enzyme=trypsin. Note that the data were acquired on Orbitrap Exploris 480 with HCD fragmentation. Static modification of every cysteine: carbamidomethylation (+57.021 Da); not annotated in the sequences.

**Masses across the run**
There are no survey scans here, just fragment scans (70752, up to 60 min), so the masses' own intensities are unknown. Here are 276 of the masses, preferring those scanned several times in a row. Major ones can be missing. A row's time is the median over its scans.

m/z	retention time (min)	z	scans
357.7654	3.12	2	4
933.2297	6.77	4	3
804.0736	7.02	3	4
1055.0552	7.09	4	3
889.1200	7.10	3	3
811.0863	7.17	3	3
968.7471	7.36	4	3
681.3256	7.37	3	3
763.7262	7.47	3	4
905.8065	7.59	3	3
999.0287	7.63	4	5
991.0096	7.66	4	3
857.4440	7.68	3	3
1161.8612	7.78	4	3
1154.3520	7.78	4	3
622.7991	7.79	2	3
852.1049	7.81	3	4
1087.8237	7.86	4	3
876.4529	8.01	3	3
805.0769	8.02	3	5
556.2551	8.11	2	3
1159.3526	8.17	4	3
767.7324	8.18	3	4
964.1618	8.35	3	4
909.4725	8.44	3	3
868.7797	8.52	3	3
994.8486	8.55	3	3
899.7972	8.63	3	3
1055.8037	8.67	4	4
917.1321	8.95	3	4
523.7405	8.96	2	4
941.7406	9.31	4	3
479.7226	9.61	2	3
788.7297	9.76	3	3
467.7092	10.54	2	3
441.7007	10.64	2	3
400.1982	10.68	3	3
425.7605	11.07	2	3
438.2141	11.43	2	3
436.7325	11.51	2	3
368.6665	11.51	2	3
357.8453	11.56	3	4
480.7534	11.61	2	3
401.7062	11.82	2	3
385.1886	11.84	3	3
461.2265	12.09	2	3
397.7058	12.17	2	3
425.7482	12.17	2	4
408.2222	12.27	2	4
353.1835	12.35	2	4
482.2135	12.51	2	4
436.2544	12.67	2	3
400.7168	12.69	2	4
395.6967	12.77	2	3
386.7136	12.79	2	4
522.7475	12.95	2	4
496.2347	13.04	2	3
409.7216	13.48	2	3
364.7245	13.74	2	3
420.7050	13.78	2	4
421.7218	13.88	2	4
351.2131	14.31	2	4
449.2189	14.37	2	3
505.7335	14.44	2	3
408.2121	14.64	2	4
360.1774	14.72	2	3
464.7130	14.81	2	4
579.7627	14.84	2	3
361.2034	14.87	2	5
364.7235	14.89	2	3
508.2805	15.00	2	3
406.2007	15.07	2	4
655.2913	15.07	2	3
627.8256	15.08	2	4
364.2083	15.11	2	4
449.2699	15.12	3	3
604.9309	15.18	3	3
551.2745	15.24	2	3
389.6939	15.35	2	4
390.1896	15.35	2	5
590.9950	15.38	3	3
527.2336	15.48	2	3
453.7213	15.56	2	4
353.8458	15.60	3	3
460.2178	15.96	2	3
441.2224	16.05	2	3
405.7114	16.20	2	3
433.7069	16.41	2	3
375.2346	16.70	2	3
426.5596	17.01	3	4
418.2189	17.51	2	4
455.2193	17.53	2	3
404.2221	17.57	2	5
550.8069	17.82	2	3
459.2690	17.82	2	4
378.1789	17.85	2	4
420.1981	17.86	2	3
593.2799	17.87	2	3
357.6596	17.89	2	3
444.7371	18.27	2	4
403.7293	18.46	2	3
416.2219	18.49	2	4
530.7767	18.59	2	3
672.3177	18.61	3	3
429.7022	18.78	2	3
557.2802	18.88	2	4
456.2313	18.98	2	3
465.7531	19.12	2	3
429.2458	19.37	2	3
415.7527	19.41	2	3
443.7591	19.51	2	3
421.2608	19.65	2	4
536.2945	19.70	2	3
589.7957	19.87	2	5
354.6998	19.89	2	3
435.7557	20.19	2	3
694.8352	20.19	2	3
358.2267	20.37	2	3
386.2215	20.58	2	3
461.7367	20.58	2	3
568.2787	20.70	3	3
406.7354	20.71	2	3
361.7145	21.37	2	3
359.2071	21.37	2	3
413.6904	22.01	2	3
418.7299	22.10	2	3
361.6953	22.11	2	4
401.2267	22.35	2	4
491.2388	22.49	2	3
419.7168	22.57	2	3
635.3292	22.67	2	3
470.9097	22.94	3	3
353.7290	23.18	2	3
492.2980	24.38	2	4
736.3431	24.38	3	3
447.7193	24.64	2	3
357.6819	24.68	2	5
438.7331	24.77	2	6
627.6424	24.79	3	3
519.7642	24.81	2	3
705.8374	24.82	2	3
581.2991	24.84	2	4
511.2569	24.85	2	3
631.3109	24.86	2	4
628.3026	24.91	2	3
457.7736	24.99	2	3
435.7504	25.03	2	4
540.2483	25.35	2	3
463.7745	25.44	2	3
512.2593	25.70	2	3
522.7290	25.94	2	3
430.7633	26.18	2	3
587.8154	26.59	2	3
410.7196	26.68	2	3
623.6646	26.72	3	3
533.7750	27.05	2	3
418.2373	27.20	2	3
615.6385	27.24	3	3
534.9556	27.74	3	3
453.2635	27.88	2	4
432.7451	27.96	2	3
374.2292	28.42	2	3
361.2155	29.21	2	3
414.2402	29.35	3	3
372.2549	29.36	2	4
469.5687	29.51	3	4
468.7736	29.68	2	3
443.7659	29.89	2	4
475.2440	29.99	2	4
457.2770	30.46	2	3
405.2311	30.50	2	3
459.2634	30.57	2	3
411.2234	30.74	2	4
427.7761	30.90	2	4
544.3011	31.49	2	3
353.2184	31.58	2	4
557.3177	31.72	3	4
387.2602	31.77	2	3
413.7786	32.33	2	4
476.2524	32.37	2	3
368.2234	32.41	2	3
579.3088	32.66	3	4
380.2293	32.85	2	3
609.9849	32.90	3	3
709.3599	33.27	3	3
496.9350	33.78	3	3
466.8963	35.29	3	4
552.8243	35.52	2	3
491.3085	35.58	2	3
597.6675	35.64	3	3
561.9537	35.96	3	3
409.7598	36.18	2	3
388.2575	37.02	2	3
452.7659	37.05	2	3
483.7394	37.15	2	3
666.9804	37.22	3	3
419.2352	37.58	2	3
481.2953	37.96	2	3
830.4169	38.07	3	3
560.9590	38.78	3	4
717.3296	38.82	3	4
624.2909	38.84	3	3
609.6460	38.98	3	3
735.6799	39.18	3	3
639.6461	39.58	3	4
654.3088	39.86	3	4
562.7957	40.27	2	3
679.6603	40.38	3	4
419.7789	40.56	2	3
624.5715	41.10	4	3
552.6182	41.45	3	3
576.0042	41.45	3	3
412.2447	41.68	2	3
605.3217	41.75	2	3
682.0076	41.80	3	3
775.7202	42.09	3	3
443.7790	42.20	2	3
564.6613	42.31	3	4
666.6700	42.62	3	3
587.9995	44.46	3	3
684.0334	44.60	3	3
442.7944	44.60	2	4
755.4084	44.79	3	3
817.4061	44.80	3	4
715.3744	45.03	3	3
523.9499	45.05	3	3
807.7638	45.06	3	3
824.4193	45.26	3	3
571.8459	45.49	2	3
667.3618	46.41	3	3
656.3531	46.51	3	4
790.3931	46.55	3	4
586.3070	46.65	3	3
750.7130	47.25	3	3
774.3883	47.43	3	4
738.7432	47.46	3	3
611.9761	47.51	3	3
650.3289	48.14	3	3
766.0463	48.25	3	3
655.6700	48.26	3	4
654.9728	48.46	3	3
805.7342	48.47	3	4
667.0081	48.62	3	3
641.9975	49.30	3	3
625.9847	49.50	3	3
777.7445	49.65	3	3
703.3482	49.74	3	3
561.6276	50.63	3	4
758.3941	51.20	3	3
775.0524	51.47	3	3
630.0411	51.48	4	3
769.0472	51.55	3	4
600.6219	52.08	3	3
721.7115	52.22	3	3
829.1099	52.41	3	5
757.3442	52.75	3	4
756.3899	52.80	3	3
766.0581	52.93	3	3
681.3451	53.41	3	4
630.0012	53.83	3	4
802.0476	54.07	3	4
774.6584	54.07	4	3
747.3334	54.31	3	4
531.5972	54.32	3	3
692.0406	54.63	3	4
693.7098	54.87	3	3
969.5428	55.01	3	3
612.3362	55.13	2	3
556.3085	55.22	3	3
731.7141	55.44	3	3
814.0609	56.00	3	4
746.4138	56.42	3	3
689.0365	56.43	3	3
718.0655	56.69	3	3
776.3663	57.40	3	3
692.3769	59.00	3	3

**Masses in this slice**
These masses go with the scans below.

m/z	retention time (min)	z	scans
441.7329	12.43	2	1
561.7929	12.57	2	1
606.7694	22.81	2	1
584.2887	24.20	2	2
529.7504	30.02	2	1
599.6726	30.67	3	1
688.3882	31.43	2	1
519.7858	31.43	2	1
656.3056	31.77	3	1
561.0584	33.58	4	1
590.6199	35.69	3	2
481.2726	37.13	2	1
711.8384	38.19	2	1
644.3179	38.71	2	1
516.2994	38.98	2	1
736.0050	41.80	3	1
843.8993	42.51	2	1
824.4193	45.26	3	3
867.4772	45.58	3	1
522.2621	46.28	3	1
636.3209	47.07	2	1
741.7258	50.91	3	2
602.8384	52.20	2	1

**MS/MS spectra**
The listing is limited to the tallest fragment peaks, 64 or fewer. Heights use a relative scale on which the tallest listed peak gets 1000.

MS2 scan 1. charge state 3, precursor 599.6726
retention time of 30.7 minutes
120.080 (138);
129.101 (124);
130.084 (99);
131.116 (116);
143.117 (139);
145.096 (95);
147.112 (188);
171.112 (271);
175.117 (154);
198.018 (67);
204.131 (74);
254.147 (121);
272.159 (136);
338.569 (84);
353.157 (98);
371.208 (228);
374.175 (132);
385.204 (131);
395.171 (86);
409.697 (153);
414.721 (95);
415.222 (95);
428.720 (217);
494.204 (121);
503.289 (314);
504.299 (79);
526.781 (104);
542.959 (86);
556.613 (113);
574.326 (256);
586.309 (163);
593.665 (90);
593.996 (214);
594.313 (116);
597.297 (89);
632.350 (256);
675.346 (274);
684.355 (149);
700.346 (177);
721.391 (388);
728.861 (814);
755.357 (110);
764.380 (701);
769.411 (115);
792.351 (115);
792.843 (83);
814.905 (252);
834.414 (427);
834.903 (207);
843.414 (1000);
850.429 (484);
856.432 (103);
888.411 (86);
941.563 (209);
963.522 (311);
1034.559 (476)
Suggested sequence: RVFQTHSPVIDSIAVK
How sure: favoured
Annotation:
120.080 → b2-NH3 2+
129.101 → y1-H2O
130.084 → y1-NH3
147.112 → y1
254.147 → internal SIA-H2O
272.159 → internal SIA
385.204 → b6 2+
428.720 → b7 2+
526.781 → b9 2+
574.326 → b10-H2O 2+
593.665 → precursor-H2O 3+
593.996 → precursor-NH3 3+
632.350 → b5
675.346 → b12-H2O 2+
684.355 → b12 2+
769.411 → b6
856.432 → b7
941.563 → y9
1034.559 → b9-H2O

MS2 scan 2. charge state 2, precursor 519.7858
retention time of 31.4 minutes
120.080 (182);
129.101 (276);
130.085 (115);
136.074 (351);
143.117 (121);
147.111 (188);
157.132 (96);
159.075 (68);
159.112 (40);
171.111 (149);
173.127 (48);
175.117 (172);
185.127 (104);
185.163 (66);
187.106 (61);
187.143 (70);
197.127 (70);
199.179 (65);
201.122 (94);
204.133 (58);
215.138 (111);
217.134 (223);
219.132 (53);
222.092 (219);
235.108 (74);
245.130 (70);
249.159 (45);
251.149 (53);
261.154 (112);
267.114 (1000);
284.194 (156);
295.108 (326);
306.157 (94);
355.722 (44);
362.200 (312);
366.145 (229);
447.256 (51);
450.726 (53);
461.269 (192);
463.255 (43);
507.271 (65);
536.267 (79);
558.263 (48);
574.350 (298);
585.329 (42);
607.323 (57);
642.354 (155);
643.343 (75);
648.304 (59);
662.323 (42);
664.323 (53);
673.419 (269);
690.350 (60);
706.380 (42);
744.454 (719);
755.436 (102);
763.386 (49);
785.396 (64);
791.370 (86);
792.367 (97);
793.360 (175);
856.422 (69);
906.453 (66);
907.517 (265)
Suggested sequence: MYAVIVTGGK
How sure: secure
Annotation:
129.101 → y1-H2O
130.085 → y1-NH3
136.074 → imm Y
143.117 → internal AV-CO
147.111 → y1
159.075 → internal TG
171.111 → internal AV
173.127 → internal VT-CO
187.106 → y2-NH3
201.122 → internal VT
204.133 → y2
235.108 → internal YA
261.154 → y3
267.114 → a2
284.194 → internal AVI
295.108 → b2
362.200 → y4
366.145 → b3
447.256 → internal YAVI
461.269 → y5
574.350 → y6
673.419 → y7
744.454 → y8
907.517 → y9

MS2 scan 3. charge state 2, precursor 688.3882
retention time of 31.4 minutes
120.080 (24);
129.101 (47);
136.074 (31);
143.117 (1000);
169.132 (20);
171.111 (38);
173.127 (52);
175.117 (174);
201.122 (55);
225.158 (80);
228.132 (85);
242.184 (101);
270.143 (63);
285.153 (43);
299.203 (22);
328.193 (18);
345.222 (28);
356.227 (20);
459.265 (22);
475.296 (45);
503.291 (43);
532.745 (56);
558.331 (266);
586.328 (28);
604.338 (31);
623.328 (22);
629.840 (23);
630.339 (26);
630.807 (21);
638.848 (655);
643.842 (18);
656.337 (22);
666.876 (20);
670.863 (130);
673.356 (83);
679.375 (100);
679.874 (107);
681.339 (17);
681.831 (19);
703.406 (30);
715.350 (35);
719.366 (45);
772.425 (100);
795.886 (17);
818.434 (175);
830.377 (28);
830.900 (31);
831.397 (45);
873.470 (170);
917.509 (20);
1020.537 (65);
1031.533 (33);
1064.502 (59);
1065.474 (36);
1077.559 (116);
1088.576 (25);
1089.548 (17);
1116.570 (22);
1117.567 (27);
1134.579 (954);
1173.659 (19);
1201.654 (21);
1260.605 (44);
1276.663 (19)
Suggested sequence: VK[Methyl]GGFTVDVNGIR
How sure: probable
Annotation:
120.080 → imm F
143.117 → internal GI-CO
171.111 → internal GI
173.127 → internal TV-CO
175.117 → y1
201.122 → internal TV
225.158 → b2-NH3
242.184 → b2
285.153 → internal NGI
299.203 → b3
328.193 → y3-NH3
345.222 → y3
356.227 → b4
459.265 → y4
475.296 → a5
503.291 → b5
558.331 → y5
586.328 → b6-H2O
604.338 → b6
629.840 → y12-H2O 2+
630.339 → y12-NH3 2+
638.848 → y12 2+
656.337 → y6-NH3
673.356 → y6
679.375 → precursor-H2O 2+
679.874 → precursor-NH3 2+
703.406 → b7
772.425 → y7
818.434 → b8
873.470 → y8
917.509 → b9
1020.537 → y9
1031.533 → b10
1077.559 → y10
1116.570 → y11-H2O
1117.567 → y11-H2O iso1
1134.579 → y11
1173.659 → a12
1201.654 → b12

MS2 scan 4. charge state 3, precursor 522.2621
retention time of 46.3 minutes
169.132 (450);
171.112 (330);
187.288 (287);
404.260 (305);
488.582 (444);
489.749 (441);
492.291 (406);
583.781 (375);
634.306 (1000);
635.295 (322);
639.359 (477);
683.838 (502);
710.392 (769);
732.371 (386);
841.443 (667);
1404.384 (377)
Suggested sequence: TPVTGMHMAFGLFR
How sure: secure
Annotation:
171.112 → a2
488.582 → y13 3+
489.749 → y8 2+
492.291 → y4
583.781 → y10 2+
634.306 → y11 2+
639.359 → y5
683.838 → y12 2+
710.392 → y6
732.371 → y13 2+
841.443 → y7

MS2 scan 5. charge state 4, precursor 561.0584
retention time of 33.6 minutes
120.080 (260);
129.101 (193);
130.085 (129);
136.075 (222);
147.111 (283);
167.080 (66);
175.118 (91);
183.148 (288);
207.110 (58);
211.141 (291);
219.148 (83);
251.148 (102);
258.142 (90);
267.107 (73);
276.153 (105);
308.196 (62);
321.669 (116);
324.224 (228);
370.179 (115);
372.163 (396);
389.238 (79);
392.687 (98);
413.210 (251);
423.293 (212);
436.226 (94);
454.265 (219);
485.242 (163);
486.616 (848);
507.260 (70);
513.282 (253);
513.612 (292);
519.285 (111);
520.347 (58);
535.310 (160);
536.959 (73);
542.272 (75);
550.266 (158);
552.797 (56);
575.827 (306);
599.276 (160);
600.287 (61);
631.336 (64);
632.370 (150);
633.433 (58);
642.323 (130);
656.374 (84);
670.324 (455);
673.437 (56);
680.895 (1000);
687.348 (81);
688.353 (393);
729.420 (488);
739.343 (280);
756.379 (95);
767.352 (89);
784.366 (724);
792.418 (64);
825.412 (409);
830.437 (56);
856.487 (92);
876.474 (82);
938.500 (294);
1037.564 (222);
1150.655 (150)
Suggested sequence: YAHLGGANPPIIVIHGNQIEK
How sure: secure
Annotation:
129.101 → y1-H2O
130.085 → y1-NH3
136.075 → imm Y
147.111 → y1
183.148 → internal PI-CO
207.110 → a2
211.141 → internal PI
251.148 → internal HL
258.142 → y2-H2O
276.153 → y2
308.196 → internal PPI
324.224 → internal PII
372.163 → b3
389.238 → y3
392.687 → b8 2+
413.210 → y7 2+
423.293 → internal PIIV
454.265 → y12 3+
485.242 → b4
486.616 → y13 3+
519.285 → y9 2+
520.347 → internal PPIIV
542.272 → b5
575.827 → y10 2+
631.336 → y5
632.370 → y11 2+
670.324 → b7
673.437 → internal PIIVIH
680.895 → y12 2+
688.353 → y6
729.420 → y13 2+
784.366 → b8
825.412 → y7
938.500 → y8
1037.564 → y9
1150.655 → y10

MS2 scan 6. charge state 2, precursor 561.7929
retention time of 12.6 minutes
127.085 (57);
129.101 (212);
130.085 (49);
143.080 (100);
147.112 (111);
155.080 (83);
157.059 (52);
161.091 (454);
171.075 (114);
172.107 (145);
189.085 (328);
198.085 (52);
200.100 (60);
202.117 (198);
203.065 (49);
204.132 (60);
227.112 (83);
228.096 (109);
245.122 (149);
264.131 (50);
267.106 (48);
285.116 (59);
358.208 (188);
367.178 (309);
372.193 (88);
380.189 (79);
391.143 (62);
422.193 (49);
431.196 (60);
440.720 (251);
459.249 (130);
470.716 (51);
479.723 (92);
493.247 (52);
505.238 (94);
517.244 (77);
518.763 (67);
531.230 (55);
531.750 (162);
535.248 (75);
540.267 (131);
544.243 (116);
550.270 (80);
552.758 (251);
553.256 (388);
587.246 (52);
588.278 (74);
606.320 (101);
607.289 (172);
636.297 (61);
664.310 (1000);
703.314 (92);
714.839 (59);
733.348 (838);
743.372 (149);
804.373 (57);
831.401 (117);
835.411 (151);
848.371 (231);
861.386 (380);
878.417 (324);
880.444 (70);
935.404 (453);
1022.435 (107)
Suggested sequence: IEHHFTPGGK
How sure: probable
Annotation:
129.101 → y1-H2O
130.085 → y1-NH3
147.112 → y1
204.132 → y2
358.208 → y4
372.193 → y7 2+
380.189 → b3
440.720 → y8 2+
459.249 → y5
479.723 → b9-H2O 2+
505.238 → y9 2+
517.244 → b4
606.320 → y6
664.310 → b5
743.372 → y7
880.444 → y8
Further peaks fit a co-eluting peptide: TSSDPTCVEK [z=2] - b2 189.085, b4 391.143, y4 535.248, y5 636.297, y6 733.348, y7 848.371, y8 935.404, y9 1022.435

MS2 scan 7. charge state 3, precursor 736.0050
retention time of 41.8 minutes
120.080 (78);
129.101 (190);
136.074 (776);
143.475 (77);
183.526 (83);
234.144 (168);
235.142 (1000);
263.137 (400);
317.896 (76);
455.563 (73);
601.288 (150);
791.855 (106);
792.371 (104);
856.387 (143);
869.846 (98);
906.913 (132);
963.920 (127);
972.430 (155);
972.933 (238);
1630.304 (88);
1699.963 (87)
Suggested sequence: YVMTEADNTGCHLIGYFSK
How sure: probable
Annotation:
120.080 → imm F
129.101 → y1-H2O
136.074 → imm Y
234.144 → y2
235.142 → a2
263.137 → b2
601.288 → y5
791.855 → y14 2+
856.387 → y15 2+
906.913 → y16 2+
963.920 → y17-NH3 2+
972.430 → y17 2+
972.933 → y17 2+ iso1

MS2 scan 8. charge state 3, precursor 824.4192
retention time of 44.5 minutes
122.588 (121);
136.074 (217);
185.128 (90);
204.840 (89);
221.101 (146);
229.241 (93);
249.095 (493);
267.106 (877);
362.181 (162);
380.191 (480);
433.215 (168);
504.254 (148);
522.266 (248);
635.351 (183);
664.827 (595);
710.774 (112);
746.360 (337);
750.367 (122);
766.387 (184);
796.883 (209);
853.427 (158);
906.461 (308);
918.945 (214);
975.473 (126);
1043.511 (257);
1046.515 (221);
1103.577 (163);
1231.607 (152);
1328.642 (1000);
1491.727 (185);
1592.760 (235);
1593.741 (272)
Suggested sequence: EHLAALMITYPSTHGVFEEGIR
How sure: secure
Annotation:
136.074 → imm Y
185.128 → internal LA
249.095 → b2-H2O
267.106 → b2
362.181 → b3-H2O
380.191 → b3
433.215 → b4-H2O
504.254 → b5-H2O
522.266 → b5
635.351 → b6
664.827 → y12 2+
746.360 → y13 2+
750.367 → y6
766.387 → b7
796.883 → y14 2+
853.427 → y15 2+
906.461 → y8
918.945 → y16 2+
975.473 → y17 2+
1043.511 → y9
1046.515 → y19 2+
1231.607 → y11
1328.642 → y12
1491.727 → y13
1592.760 → y14

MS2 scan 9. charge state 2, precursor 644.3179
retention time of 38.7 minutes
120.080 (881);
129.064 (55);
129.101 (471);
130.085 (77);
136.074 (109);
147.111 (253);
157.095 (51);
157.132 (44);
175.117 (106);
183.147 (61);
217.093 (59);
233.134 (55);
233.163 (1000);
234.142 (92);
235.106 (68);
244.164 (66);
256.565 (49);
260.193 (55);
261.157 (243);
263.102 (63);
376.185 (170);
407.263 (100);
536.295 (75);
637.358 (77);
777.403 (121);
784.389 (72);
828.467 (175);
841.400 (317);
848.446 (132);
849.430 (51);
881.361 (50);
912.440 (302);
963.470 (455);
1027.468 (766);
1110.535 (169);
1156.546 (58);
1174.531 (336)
Suggested sequence: IFDAGM[Oxidation]TEFLK
How sure: secure
Annotation:
120.080 → imm F
129.064 → internal AG
129.101 → y1-H2O
130.085 → y1-NH3
147.111 → y1
233.163 → a2
235.106 → internal FD-CO
260.193 → y2
261.157 → b2
263.102 → internal FD
376.185 → b3
407.263 → y3
536.295 → y4
637.358 → y5
777.403 → y7-CH4SO
784.389 → y6
841.400 → y7
848.446 → y8-CH4SO
881.361 → b8
912.440 → y8
963.470 → y9-CH4SO
1027.468 → y9
1110.535 → y10-CH4SO
1174.531 → y10

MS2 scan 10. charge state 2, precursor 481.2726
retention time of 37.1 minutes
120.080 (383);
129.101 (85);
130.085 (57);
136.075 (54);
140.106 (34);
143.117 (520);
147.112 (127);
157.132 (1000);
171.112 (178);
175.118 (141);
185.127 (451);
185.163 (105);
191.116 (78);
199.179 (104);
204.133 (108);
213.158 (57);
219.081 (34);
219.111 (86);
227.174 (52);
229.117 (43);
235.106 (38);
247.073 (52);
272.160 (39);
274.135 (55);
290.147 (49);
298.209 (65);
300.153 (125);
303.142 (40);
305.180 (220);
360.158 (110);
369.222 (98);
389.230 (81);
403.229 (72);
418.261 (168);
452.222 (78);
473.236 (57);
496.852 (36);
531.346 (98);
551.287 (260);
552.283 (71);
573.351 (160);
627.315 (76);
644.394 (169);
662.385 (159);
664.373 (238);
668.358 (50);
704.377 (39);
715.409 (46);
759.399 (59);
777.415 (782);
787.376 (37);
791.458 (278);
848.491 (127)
Suggested sequence: ALDMILTGK
How sure: secure
Annotation:
129.101 → y1-H2O
130.085 → y1-NH3
147.112 → y1
157.132 → a2
185.127 → b2
199.179 → internal IL-CO
204.133 → y2
227.174 → internal IL
229.117 → internal LD
247.073 → internal DM
272.160 → a3
300.153 → b3
305.180 → y3
360.158 → internal LDM
418.261 → y4
473.236 → internal LDMI
531.346 → y5
662.385 → y6
759.399 → y7-H2O
777.415 → y7

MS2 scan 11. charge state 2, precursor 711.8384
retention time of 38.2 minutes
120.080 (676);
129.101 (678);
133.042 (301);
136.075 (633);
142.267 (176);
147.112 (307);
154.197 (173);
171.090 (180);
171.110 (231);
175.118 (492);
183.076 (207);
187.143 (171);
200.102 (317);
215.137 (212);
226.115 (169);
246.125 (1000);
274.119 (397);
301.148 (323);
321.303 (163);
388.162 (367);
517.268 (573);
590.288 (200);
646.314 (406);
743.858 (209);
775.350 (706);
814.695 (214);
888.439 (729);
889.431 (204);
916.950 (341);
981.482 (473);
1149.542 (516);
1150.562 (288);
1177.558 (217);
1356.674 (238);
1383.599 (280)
Suggested sequence: CLNFLEEPTSGR
How sure: secure
Annotation:
120.080 → imm F
133.042 → a1
175.118 → y1
246.125 → a2
274.119 → b2
388.162 → b3
517.268 → y5
646.314 → y6
775.350 → y7
888.439 → y8
1149.542 → y10

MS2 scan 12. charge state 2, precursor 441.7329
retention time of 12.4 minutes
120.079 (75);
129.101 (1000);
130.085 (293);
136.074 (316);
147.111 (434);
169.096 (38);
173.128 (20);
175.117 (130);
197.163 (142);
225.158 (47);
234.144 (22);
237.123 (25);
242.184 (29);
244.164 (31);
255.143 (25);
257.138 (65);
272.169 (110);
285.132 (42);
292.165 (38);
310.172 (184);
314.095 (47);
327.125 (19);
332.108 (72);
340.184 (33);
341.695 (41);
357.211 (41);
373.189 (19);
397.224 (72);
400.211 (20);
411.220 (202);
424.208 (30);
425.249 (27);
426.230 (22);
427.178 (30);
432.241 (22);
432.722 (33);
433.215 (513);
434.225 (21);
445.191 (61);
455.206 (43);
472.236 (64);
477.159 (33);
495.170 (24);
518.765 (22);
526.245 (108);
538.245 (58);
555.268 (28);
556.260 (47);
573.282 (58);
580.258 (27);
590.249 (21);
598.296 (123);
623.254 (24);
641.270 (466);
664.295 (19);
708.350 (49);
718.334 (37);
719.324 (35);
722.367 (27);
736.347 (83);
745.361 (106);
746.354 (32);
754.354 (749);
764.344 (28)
Suggested sequence: KLDDTYK
How sure: secure
Annotation:
129.101 → y1-H2O
130.085 → y1-NH3
136.074 → imm Y
147.111 → y1
225.158 → b2-NH3
242.184 → b2
292.165 → y2-H2O
310.172 → y2
314.095 → internal DDT-H2O
332.108 → internal DDT
340.184 → b3-NH3
357.211 → b3
411.220 → y3
432.722 → precursor-H2O 2+
433.215 → precursor-NH3 2+
445.191 → internal LDDT
455.206 → b4-NH3
472.236 → b4
495.170 → internal DDTY
526.245 → y4
555.268 → b5-H2O
556.260 → b5-NH3
573.282 → b5
641.270 → y5
708.350 → a6
718.334 → b6-H2O
719.324 → b6-NH3
736.347 → b6
754.354 → y6

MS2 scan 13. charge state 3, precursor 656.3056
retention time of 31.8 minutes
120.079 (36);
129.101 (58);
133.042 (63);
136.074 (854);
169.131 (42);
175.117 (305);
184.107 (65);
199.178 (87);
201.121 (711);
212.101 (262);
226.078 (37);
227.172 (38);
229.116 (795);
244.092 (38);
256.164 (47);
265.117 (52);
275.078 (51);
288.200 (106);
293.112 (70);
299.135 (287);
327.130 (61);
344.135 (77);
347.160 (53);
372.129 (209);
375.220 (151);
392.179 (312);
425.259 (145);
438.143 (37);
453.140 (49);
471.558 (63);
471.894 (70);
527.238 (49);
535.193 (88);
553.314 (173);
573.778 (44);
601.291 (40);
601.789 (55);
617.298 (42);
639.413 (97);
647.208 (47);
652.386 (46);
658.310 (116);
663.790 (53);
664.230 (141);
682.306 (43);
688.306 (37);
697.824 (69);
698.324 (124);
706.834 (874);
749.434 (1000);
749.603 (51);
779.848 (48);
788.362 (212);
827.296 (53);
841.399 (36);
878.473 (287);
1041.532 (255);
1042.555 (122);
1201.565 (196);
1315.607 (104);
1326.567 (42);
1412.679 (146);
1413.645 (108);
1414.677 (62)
Suggested sequence: VEYYPNCYEPVQHLR
How sure: secure
Annotation:
133.042 → imm C(cam)
136.074 → imm Y
175.117 → y1
184.107 → internal PN-CO
201.121 → a2
212.101 → internal PN
229.116 → b2
265.117 → internal EY-CO
275.078 → internal NC
288.200 → y2
293.112 → internal EY
299.135 → internal YY-CO
327.130 → internal YY
372.129 → internal PNC
375.220 → y6 2+
392.179 → b3
425.259 → y3
438.143 → internal NCY
453.140 → internal CYE
535.193 → internal YPNC
553.314 → y4
601.291 → y9 2+
601.789 → y9 2+ iso1
652.386 → y5
658.310 → y10 2+
664.230 → internal PNCYE
697.824 → y11-H2O 2+
698.324 → y11-NH3 2+
706.834 → y11 2+
749.434 → y6
779.848 → y12-NH3 2+
788.362 → y12 2+
878.473 → y7
1041.532 → y8
1201.565 → y9
1315.607 → y10
1412.679 → y11

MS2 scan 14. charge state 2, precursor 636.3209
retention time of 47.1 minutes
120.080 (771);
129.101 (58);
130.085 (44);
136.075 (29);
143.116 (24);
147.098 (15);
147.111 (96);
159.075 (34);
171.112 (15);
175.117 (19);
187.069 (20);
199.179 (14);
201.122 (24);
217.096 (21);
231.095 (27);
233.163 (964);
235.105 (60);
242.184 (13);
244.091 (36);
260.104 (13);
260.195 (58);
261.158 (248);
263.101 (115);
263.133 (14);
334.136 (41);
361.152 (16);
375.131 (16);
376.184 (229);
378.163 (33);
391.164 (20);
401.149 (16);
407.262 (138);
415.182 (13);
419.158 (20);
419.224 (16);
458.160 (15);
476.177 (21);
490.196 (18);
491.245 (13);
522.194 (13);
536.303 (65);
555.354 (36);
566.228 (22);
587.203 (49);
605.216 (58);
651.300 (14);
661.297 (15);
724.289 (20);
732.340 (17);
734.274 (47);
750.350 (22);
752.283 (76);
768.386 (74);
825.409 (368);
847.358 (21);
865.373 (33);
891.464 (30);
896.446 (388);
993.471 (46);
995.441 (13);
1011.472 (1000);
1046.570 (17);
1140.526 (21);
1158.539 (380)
Against scan 9, the neutral mass is about 15.99 Da lighter. Recurring here: that scan's b2, b3, y1, y2, y3 and y4. Shifted by that mass: scan 9's b8 to 865.373, y6 to 768.386, y7 to 825.409, y8 to 896.446, y9 to 1011.472.
Suggested sequence: IFDAGMTEFLK
How sure: secure
Annotation:
120.080 → imm F
129.101 → y1-H2O
130.085 → y1-NH3
147.111 → y1
159.075 → internal DA-CO
187.069 → internal DA
231.095 → internal TE
233.163 → a2
235.105 → internal FD-CO
242.184 → y2-H2O
244.091 → internal DAG
260.104 → internal AGM
260.195 → y2
261.158 → b2
263.101 → internal FD
334.136 → internal FDA
361.152 → internal AGMT
375.131 → internal DAGM
376.184 → b3
378.163 → internal TEF
407.262 → y3
419.158 → internal GMTE
491.245 → internal TEFL
536.303 → y4
768.386 → y6
825.409 → y7
847.358 → b8-H2O
865.373 → b8
896.446 → y8
993.471 → y9-H2O
1011.472 → y9
1140.526 → y10-H2O
1158.539 → y10

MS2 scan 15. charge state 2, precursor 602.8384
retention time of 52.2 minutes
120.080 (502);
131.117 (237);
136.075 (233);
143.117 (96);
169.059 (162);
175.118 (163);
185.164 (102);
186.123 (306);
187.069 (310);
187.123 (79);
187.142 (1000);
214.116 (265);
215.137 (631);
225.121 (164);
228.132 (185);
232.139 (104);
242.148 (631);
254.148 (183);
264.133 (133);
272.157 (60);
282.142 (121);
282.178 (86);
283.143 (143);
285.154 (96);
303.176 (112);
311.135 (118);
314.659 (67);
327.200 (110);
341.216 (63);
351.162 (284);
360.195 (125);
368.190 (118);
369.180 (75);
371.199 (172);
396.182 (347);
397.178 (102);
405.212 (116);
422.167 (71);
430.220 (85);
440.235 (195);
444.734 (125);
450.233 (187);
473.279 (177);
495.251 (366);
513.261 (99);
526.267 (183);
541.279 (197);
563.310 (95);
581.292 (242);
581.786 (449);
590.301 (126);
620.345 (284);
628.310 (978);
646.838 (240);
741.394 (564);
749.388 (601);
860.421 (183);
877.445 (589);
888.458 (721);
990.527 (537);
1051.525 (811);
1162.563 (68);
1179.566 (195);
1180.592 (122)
Suggested sequence: TLLQEFLQGR
How sure: secure
Annotation:
120.080 → imm F
175.118 → y1
187.142 → a2
215.137 → b2
232.139 → y2
360.195 → y3
430.220 → y7-H2O 2+
473.279 → y4
620.345 → y5
749.388 → y6
860.421 → y7-NH3
877.445 → y7
990.527 → y8

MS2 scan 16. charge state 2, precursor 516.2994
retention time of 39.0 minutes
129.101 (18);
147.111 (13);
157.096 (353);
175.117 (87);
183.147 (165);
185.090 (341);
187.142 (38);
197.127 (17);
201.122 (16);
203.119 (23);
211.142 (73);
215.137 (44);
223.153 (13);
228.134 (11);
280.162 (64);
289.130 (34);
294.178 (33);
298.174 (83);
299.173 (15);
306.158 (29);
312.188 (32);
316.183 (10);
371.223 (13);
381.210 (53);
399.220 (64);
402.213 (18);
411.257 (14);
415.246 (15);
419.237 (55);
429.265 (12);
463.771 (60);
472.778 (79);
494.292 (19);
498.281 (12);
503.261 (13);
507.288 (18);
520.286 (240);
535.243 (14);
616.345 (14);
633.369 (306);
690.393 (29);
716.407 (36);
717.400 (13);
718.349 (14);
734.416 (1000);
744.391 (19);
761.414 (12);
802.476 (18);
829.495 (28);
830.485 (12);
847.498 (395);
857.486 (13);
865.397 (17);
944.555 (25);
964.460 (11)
Suggested sequence: SPITLTIMR
How sure: secure
Annotation:
157.096 → a2
175.117 → y1
183.147 → internal PI-CO
185.090 → b2
187.142 → internal IT-CO
197.127 → internal IT-H2O
211.142 → internal PI
215.137 → internal IT
280.162 → b3-H2O
289.130 → y2-NH3
294.178 → internal PIT-H2O
298.174 → b3
306.158 → y2
312.188 → internal PIT
316.183 → internal TLT
371.223 → a4
381.210 → b4-H2O
399.220 → b4
402.213 → y3-NH3
415.246 → y7-H2O 2+
419.237 → y3
429.265 → internal ITLT
463.771 → y8-H2O 2+
472.778 → y8 2+
494.292 → b5-H2O
503.261 → y4-NH3
507.288 → precursor-H2O 2+
520.286 → y4
616.345 → y5-NH3
633.369 → y5
716.407 → y6-H2O
734.416 → y6
829.495 → y7-H2O
847.498 → y7
944.555 → y8

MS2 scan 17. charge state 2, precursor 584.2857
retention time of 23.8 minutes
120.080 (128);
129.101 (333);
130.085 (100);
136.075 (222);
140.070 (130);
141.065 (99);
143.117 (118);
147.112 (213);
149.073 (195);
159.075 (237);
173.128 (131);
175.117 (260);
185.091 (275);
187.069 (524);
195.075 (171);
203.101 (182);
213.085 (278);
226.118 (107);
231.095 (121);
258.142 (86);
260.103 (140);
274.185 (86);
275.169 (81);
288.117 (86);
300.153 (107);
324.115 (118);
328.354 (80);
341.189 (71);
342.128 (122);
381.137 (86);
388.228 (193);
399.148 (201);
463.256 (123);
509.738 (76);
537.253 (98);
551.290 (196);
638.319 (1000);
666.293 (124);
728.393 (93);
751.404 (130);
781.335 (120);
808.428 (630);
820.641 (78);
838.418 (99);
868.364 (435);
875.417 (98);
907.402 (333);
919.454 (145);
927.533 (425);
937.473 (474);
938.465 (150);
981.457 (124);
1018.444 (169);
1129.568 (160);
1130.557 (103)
Suggested sequence: ETEGLSYNVR
How sure: secure
Annotation:
136.075 → imm Y
175.117 → y1
203.101 → a2
213.085 → b2-H2O
231.095 → b2
258.142 → internal GLS
274.185 → y2
288.117 → internal TEG
300.153 → internal EGL
342.128 → b3-H2O
388.228 → y3
399.148 → b4-H2O
551.290 → y4
638.319 → y5
751.404 → y6
808.428 → y7
919.454 → y8-H2O
937.473 → y8

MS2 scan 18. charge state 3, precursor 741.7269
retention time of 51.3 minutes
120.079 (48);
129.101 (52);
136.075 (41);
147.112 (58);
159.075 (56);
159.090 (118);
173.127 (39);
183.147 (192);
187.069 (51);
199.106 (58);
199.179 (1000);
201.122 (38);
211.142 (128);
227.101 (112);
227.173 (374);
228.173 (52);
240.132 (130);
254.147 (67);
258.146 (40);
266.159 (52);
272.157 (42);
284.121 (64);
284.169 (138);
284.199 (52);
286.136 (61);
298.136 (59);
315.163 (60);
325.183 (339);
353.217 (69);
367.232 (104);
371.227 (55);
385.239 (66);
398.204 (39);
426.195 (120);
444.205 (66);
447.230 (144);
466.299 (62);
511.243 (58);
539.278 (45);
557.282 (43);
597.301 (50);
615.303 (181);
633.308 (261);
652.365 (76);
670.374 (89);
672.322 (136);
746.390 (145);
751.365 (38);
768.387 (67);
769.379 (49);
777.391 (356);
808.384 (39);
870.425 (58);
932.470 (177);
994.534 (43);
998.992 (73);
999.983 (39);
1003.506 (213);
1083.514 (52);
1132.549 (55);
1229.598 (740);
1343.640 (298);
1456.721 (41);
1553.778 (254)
Suggested sequence: not identified

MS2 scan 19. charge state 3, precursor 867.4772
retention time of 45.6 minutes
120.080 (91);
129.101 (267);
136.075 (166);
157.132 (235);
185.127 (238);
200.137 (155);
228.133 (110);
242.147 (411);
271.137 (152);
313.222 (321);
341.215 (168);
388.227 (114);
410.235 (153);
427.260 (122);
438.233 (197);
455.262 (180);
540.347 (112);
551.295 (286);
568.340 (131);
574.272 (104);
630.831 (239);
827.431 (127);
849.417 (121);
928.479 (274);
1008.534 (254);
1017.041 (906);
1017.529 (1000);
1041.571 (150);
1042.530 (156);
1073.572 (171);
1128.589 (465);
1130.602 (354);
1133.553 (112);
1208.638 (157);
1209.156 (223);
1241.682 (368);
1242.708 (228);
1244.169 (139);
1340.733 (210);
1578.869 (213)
Suggested sequence: IAGVNIPDNKHTVISLTYIYGVGR
How sure: secure
Annotation:
136.075 → imm Y
157.132 → a2
185.127 → b2
200.137 → internal NI-CO
228.133 → internal NI
242.147 → b3
271.137 → internal GVN
313.222 → a4
341.215 → b4
388.227 → y4
427.260 → a5
438.233 → b5-NH3
455.262 → b5
540.347 → a6
551.295 → y5
568.340 → b6
630.831 → b12 2+
827.431 → y7
928.479 → y8
1008.534 → y18-NH3 2+
1017.041 → y18 2+
1041.571 → y9
1073.572 → y19 2+
1128.589 → y10
1130.602 → y20 2+
1208.638 → y22 2+
1241.682 → y11
1244.169 → y23 2+
1340.733 → y12
1578.869 → y14

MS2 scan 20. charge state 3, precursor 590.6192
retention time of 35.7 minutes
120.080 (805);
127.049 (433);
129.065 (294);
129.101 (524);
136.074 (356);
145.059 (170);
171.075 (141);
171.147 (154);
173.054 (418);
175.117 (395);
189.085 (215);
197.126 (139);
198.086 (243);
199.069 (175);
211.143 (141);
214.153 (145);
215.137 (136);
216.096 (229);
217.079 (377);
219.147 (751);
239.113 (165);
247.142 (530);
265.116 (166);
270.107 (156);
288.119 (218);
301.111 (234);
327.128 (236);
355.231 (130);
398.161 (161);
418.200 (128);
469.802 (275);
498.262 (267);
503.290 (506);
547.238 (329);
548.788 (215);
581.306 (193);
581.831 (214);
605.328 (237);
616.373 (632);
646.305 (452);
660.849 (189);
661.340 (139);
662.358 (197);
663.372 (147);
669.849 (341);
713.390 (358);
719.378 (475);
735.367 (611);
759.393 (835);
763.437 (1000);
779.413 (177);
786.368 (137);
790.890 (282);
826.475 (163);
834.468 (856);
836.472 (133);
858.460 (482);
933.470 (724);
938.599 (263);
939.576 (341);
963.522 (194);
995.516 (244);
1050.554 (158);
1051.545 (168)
Suggested sequence: GDQMELTHVLVENER
How sure: secure
Annotation:
145.059 → a2
173.054 → b2
175.117 → y1
265.116 → y4-H2O 2+
301.111 → b3
418.200 → y3
498.262 → y8 2+
547.238 → y4
548.788 → y9 2+
605.328 → y10 2+
646.305 → y5
661.340 → y11-NH3 2+
669.849 → y11 2+
735.367 → y12 2+
759.393 → y6
858.460 → y7
995.516 → y8

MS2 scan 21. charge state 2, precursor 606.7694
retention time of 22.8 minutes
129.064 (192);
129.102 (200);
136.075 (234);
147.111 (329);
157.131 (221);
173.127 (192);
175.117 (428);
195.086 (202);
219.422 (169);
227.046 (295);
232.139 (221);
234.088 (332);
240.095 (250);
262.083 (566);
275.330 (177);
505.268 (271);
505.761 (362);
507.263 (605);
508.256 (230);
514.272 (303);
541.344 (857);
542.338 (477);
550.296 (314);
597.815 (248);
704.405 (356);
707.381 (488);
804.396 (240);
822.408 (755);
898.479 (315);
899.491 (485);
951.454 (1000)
Suggested sequence: TCEDTVFANR
How sure: secure
Annotation:
175.117 → y1
234.088 → a2
262.083 → b2
507.263 → y4
707.381 → y6
804.396 → y7-H2O
822.408 → y7
951.454 → y8

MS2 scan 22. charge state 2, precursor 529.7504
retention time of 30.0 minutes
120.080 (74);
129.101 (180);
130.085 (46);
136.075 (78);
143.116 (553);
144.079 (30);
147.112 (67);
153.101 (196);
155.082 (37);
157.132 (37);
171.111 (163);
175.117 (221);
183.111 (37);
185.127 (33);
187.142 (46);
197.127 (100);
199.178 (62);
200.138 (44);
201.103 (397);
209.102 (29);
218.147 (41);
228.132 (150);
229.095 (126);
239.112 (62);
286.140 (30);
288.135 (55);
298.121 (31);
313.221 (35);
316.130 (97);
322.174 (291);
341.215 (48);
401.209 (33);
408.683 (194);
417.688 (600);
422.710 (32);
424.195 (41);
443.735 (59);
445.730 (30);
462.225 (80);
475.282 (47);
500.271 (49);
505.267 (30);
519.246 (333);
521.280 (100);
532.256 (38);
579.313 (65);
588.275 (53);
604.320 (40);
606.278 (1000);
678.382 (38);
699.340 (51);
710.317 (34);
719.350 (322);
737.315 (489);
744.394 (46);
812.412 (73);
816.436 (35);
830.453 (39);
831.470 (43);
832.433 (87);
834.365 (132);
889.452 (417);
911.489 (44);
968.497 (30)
Suggested sequence: [Gln->pyro-Glu]-QLPMSGSAER
How sure: secure
Annotation:
175.117 → y1
197.127 → a2
298.121 → internal PMS-H2O
316.130 → internal PMS
322.174 → b3
408.683 → y8-H2O 2+
417.688 → y8 2+
462.225 → y4
519.246 → y5
606.278 → y6
737.315 → y7
834.365 → y8
Further peaks fit a co-eluting peptide: GLGLDESGLAK [z=2] - y1 147.112, b2 171.111, y2 218.147, b3 228.132, b4 341.215, y5 475.282, y6 604.320, y7 719.350, y8 832.433, y9 889.452

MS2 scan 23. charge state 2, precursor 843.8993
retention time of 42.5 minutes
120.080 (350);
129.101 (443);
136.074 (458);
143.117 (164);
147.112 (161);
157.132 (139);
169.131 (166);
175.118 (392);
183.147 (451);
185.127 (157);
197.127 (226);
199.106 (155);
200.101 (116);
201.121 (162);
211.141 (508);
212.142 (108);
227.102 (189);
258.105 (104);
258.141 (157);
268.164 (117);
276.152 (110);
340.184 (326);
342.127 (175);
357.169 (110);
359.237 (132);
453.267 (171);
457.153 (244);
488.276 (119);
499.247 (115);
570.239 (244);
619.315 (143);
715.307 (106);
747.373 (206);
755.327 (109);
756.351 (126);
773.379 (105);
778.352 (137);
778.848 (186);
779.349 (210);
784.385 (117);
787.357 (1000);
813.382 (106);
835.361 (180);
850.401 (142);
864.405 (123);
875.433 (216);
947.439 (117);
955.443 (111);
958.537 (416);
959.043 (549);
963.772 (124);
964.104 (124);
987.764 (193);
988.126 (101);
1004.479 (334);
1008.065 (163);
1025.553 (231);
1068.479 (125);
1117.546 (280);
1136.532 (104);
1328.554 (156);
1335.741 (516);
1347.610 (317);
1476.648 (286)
Suggested sequence: IPEDDLEQQMEALR
How sure: probable
Annotation:
175.118 → y1
183.147 → a2
211.141 → b2
340.184 → b3
342.127 → internal PED
359.237 → y3
457.153 → internal PEDD
488.276 → y4
499.247 → internal LEQQ
570.239 → b5
619.315 → y5
747.373 → y6
778.352 → y13-H2O 2+
778.848 → y13-NH3 2+
779.349 → y13-NH3 2+ iso1
787.357 → y13 2+
875.433 → y7
1004.479 → y8
1068.479 → b9
1117.546 → y9
1328.554 → b11
1347.610 → y11
1476.648 → y12

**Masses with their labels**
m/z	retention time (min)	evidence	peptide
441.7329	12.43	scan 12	KLDDTYK
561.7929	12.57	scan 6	IEHHFTPGGK
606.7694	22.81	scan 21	TCEDTVFANR
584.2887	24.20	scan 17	ETEGLSYNVR
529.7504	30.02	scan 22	[Gln->pyro-Glu]-QLPMSGSAER
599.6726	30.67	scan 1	RVFQTHSPVIDSIAVK (uncertain)
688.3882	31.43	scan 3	VK[Methyl]GGFTVDVNGIR
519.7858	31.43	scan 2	MYAVIVTGGK
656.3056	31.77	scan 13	VEYYPNCYEPVQHLR
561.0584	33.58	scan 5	YAHLGGANPPIIVIHGNQIEK
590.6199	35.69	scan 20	GDQMELTHVLVENER
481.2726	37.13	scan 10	ALDMILTGK
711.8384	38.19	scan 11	CLNFLEEPTSGR
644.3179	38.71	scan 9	IFDAGM[Oxidation]TEFLK
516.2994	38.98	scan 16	SPITLTIMR
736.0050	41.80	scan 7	YVMTEADNTGCHLIGYFSK
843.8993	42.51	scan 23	IPEDDLEQQMEALR
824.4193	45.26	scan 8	EHLAALMITYPSTHGVFEEGIR
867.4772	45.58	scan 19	IAGVNIPDNKHTVISLTYIYGVGR
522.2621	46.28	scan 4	TPVTGMHMAFGLFR
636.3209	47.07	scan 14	IFDAGMTEFLK
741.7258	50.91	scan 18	unlabelled
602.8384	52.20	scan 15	TLLQEFLQGR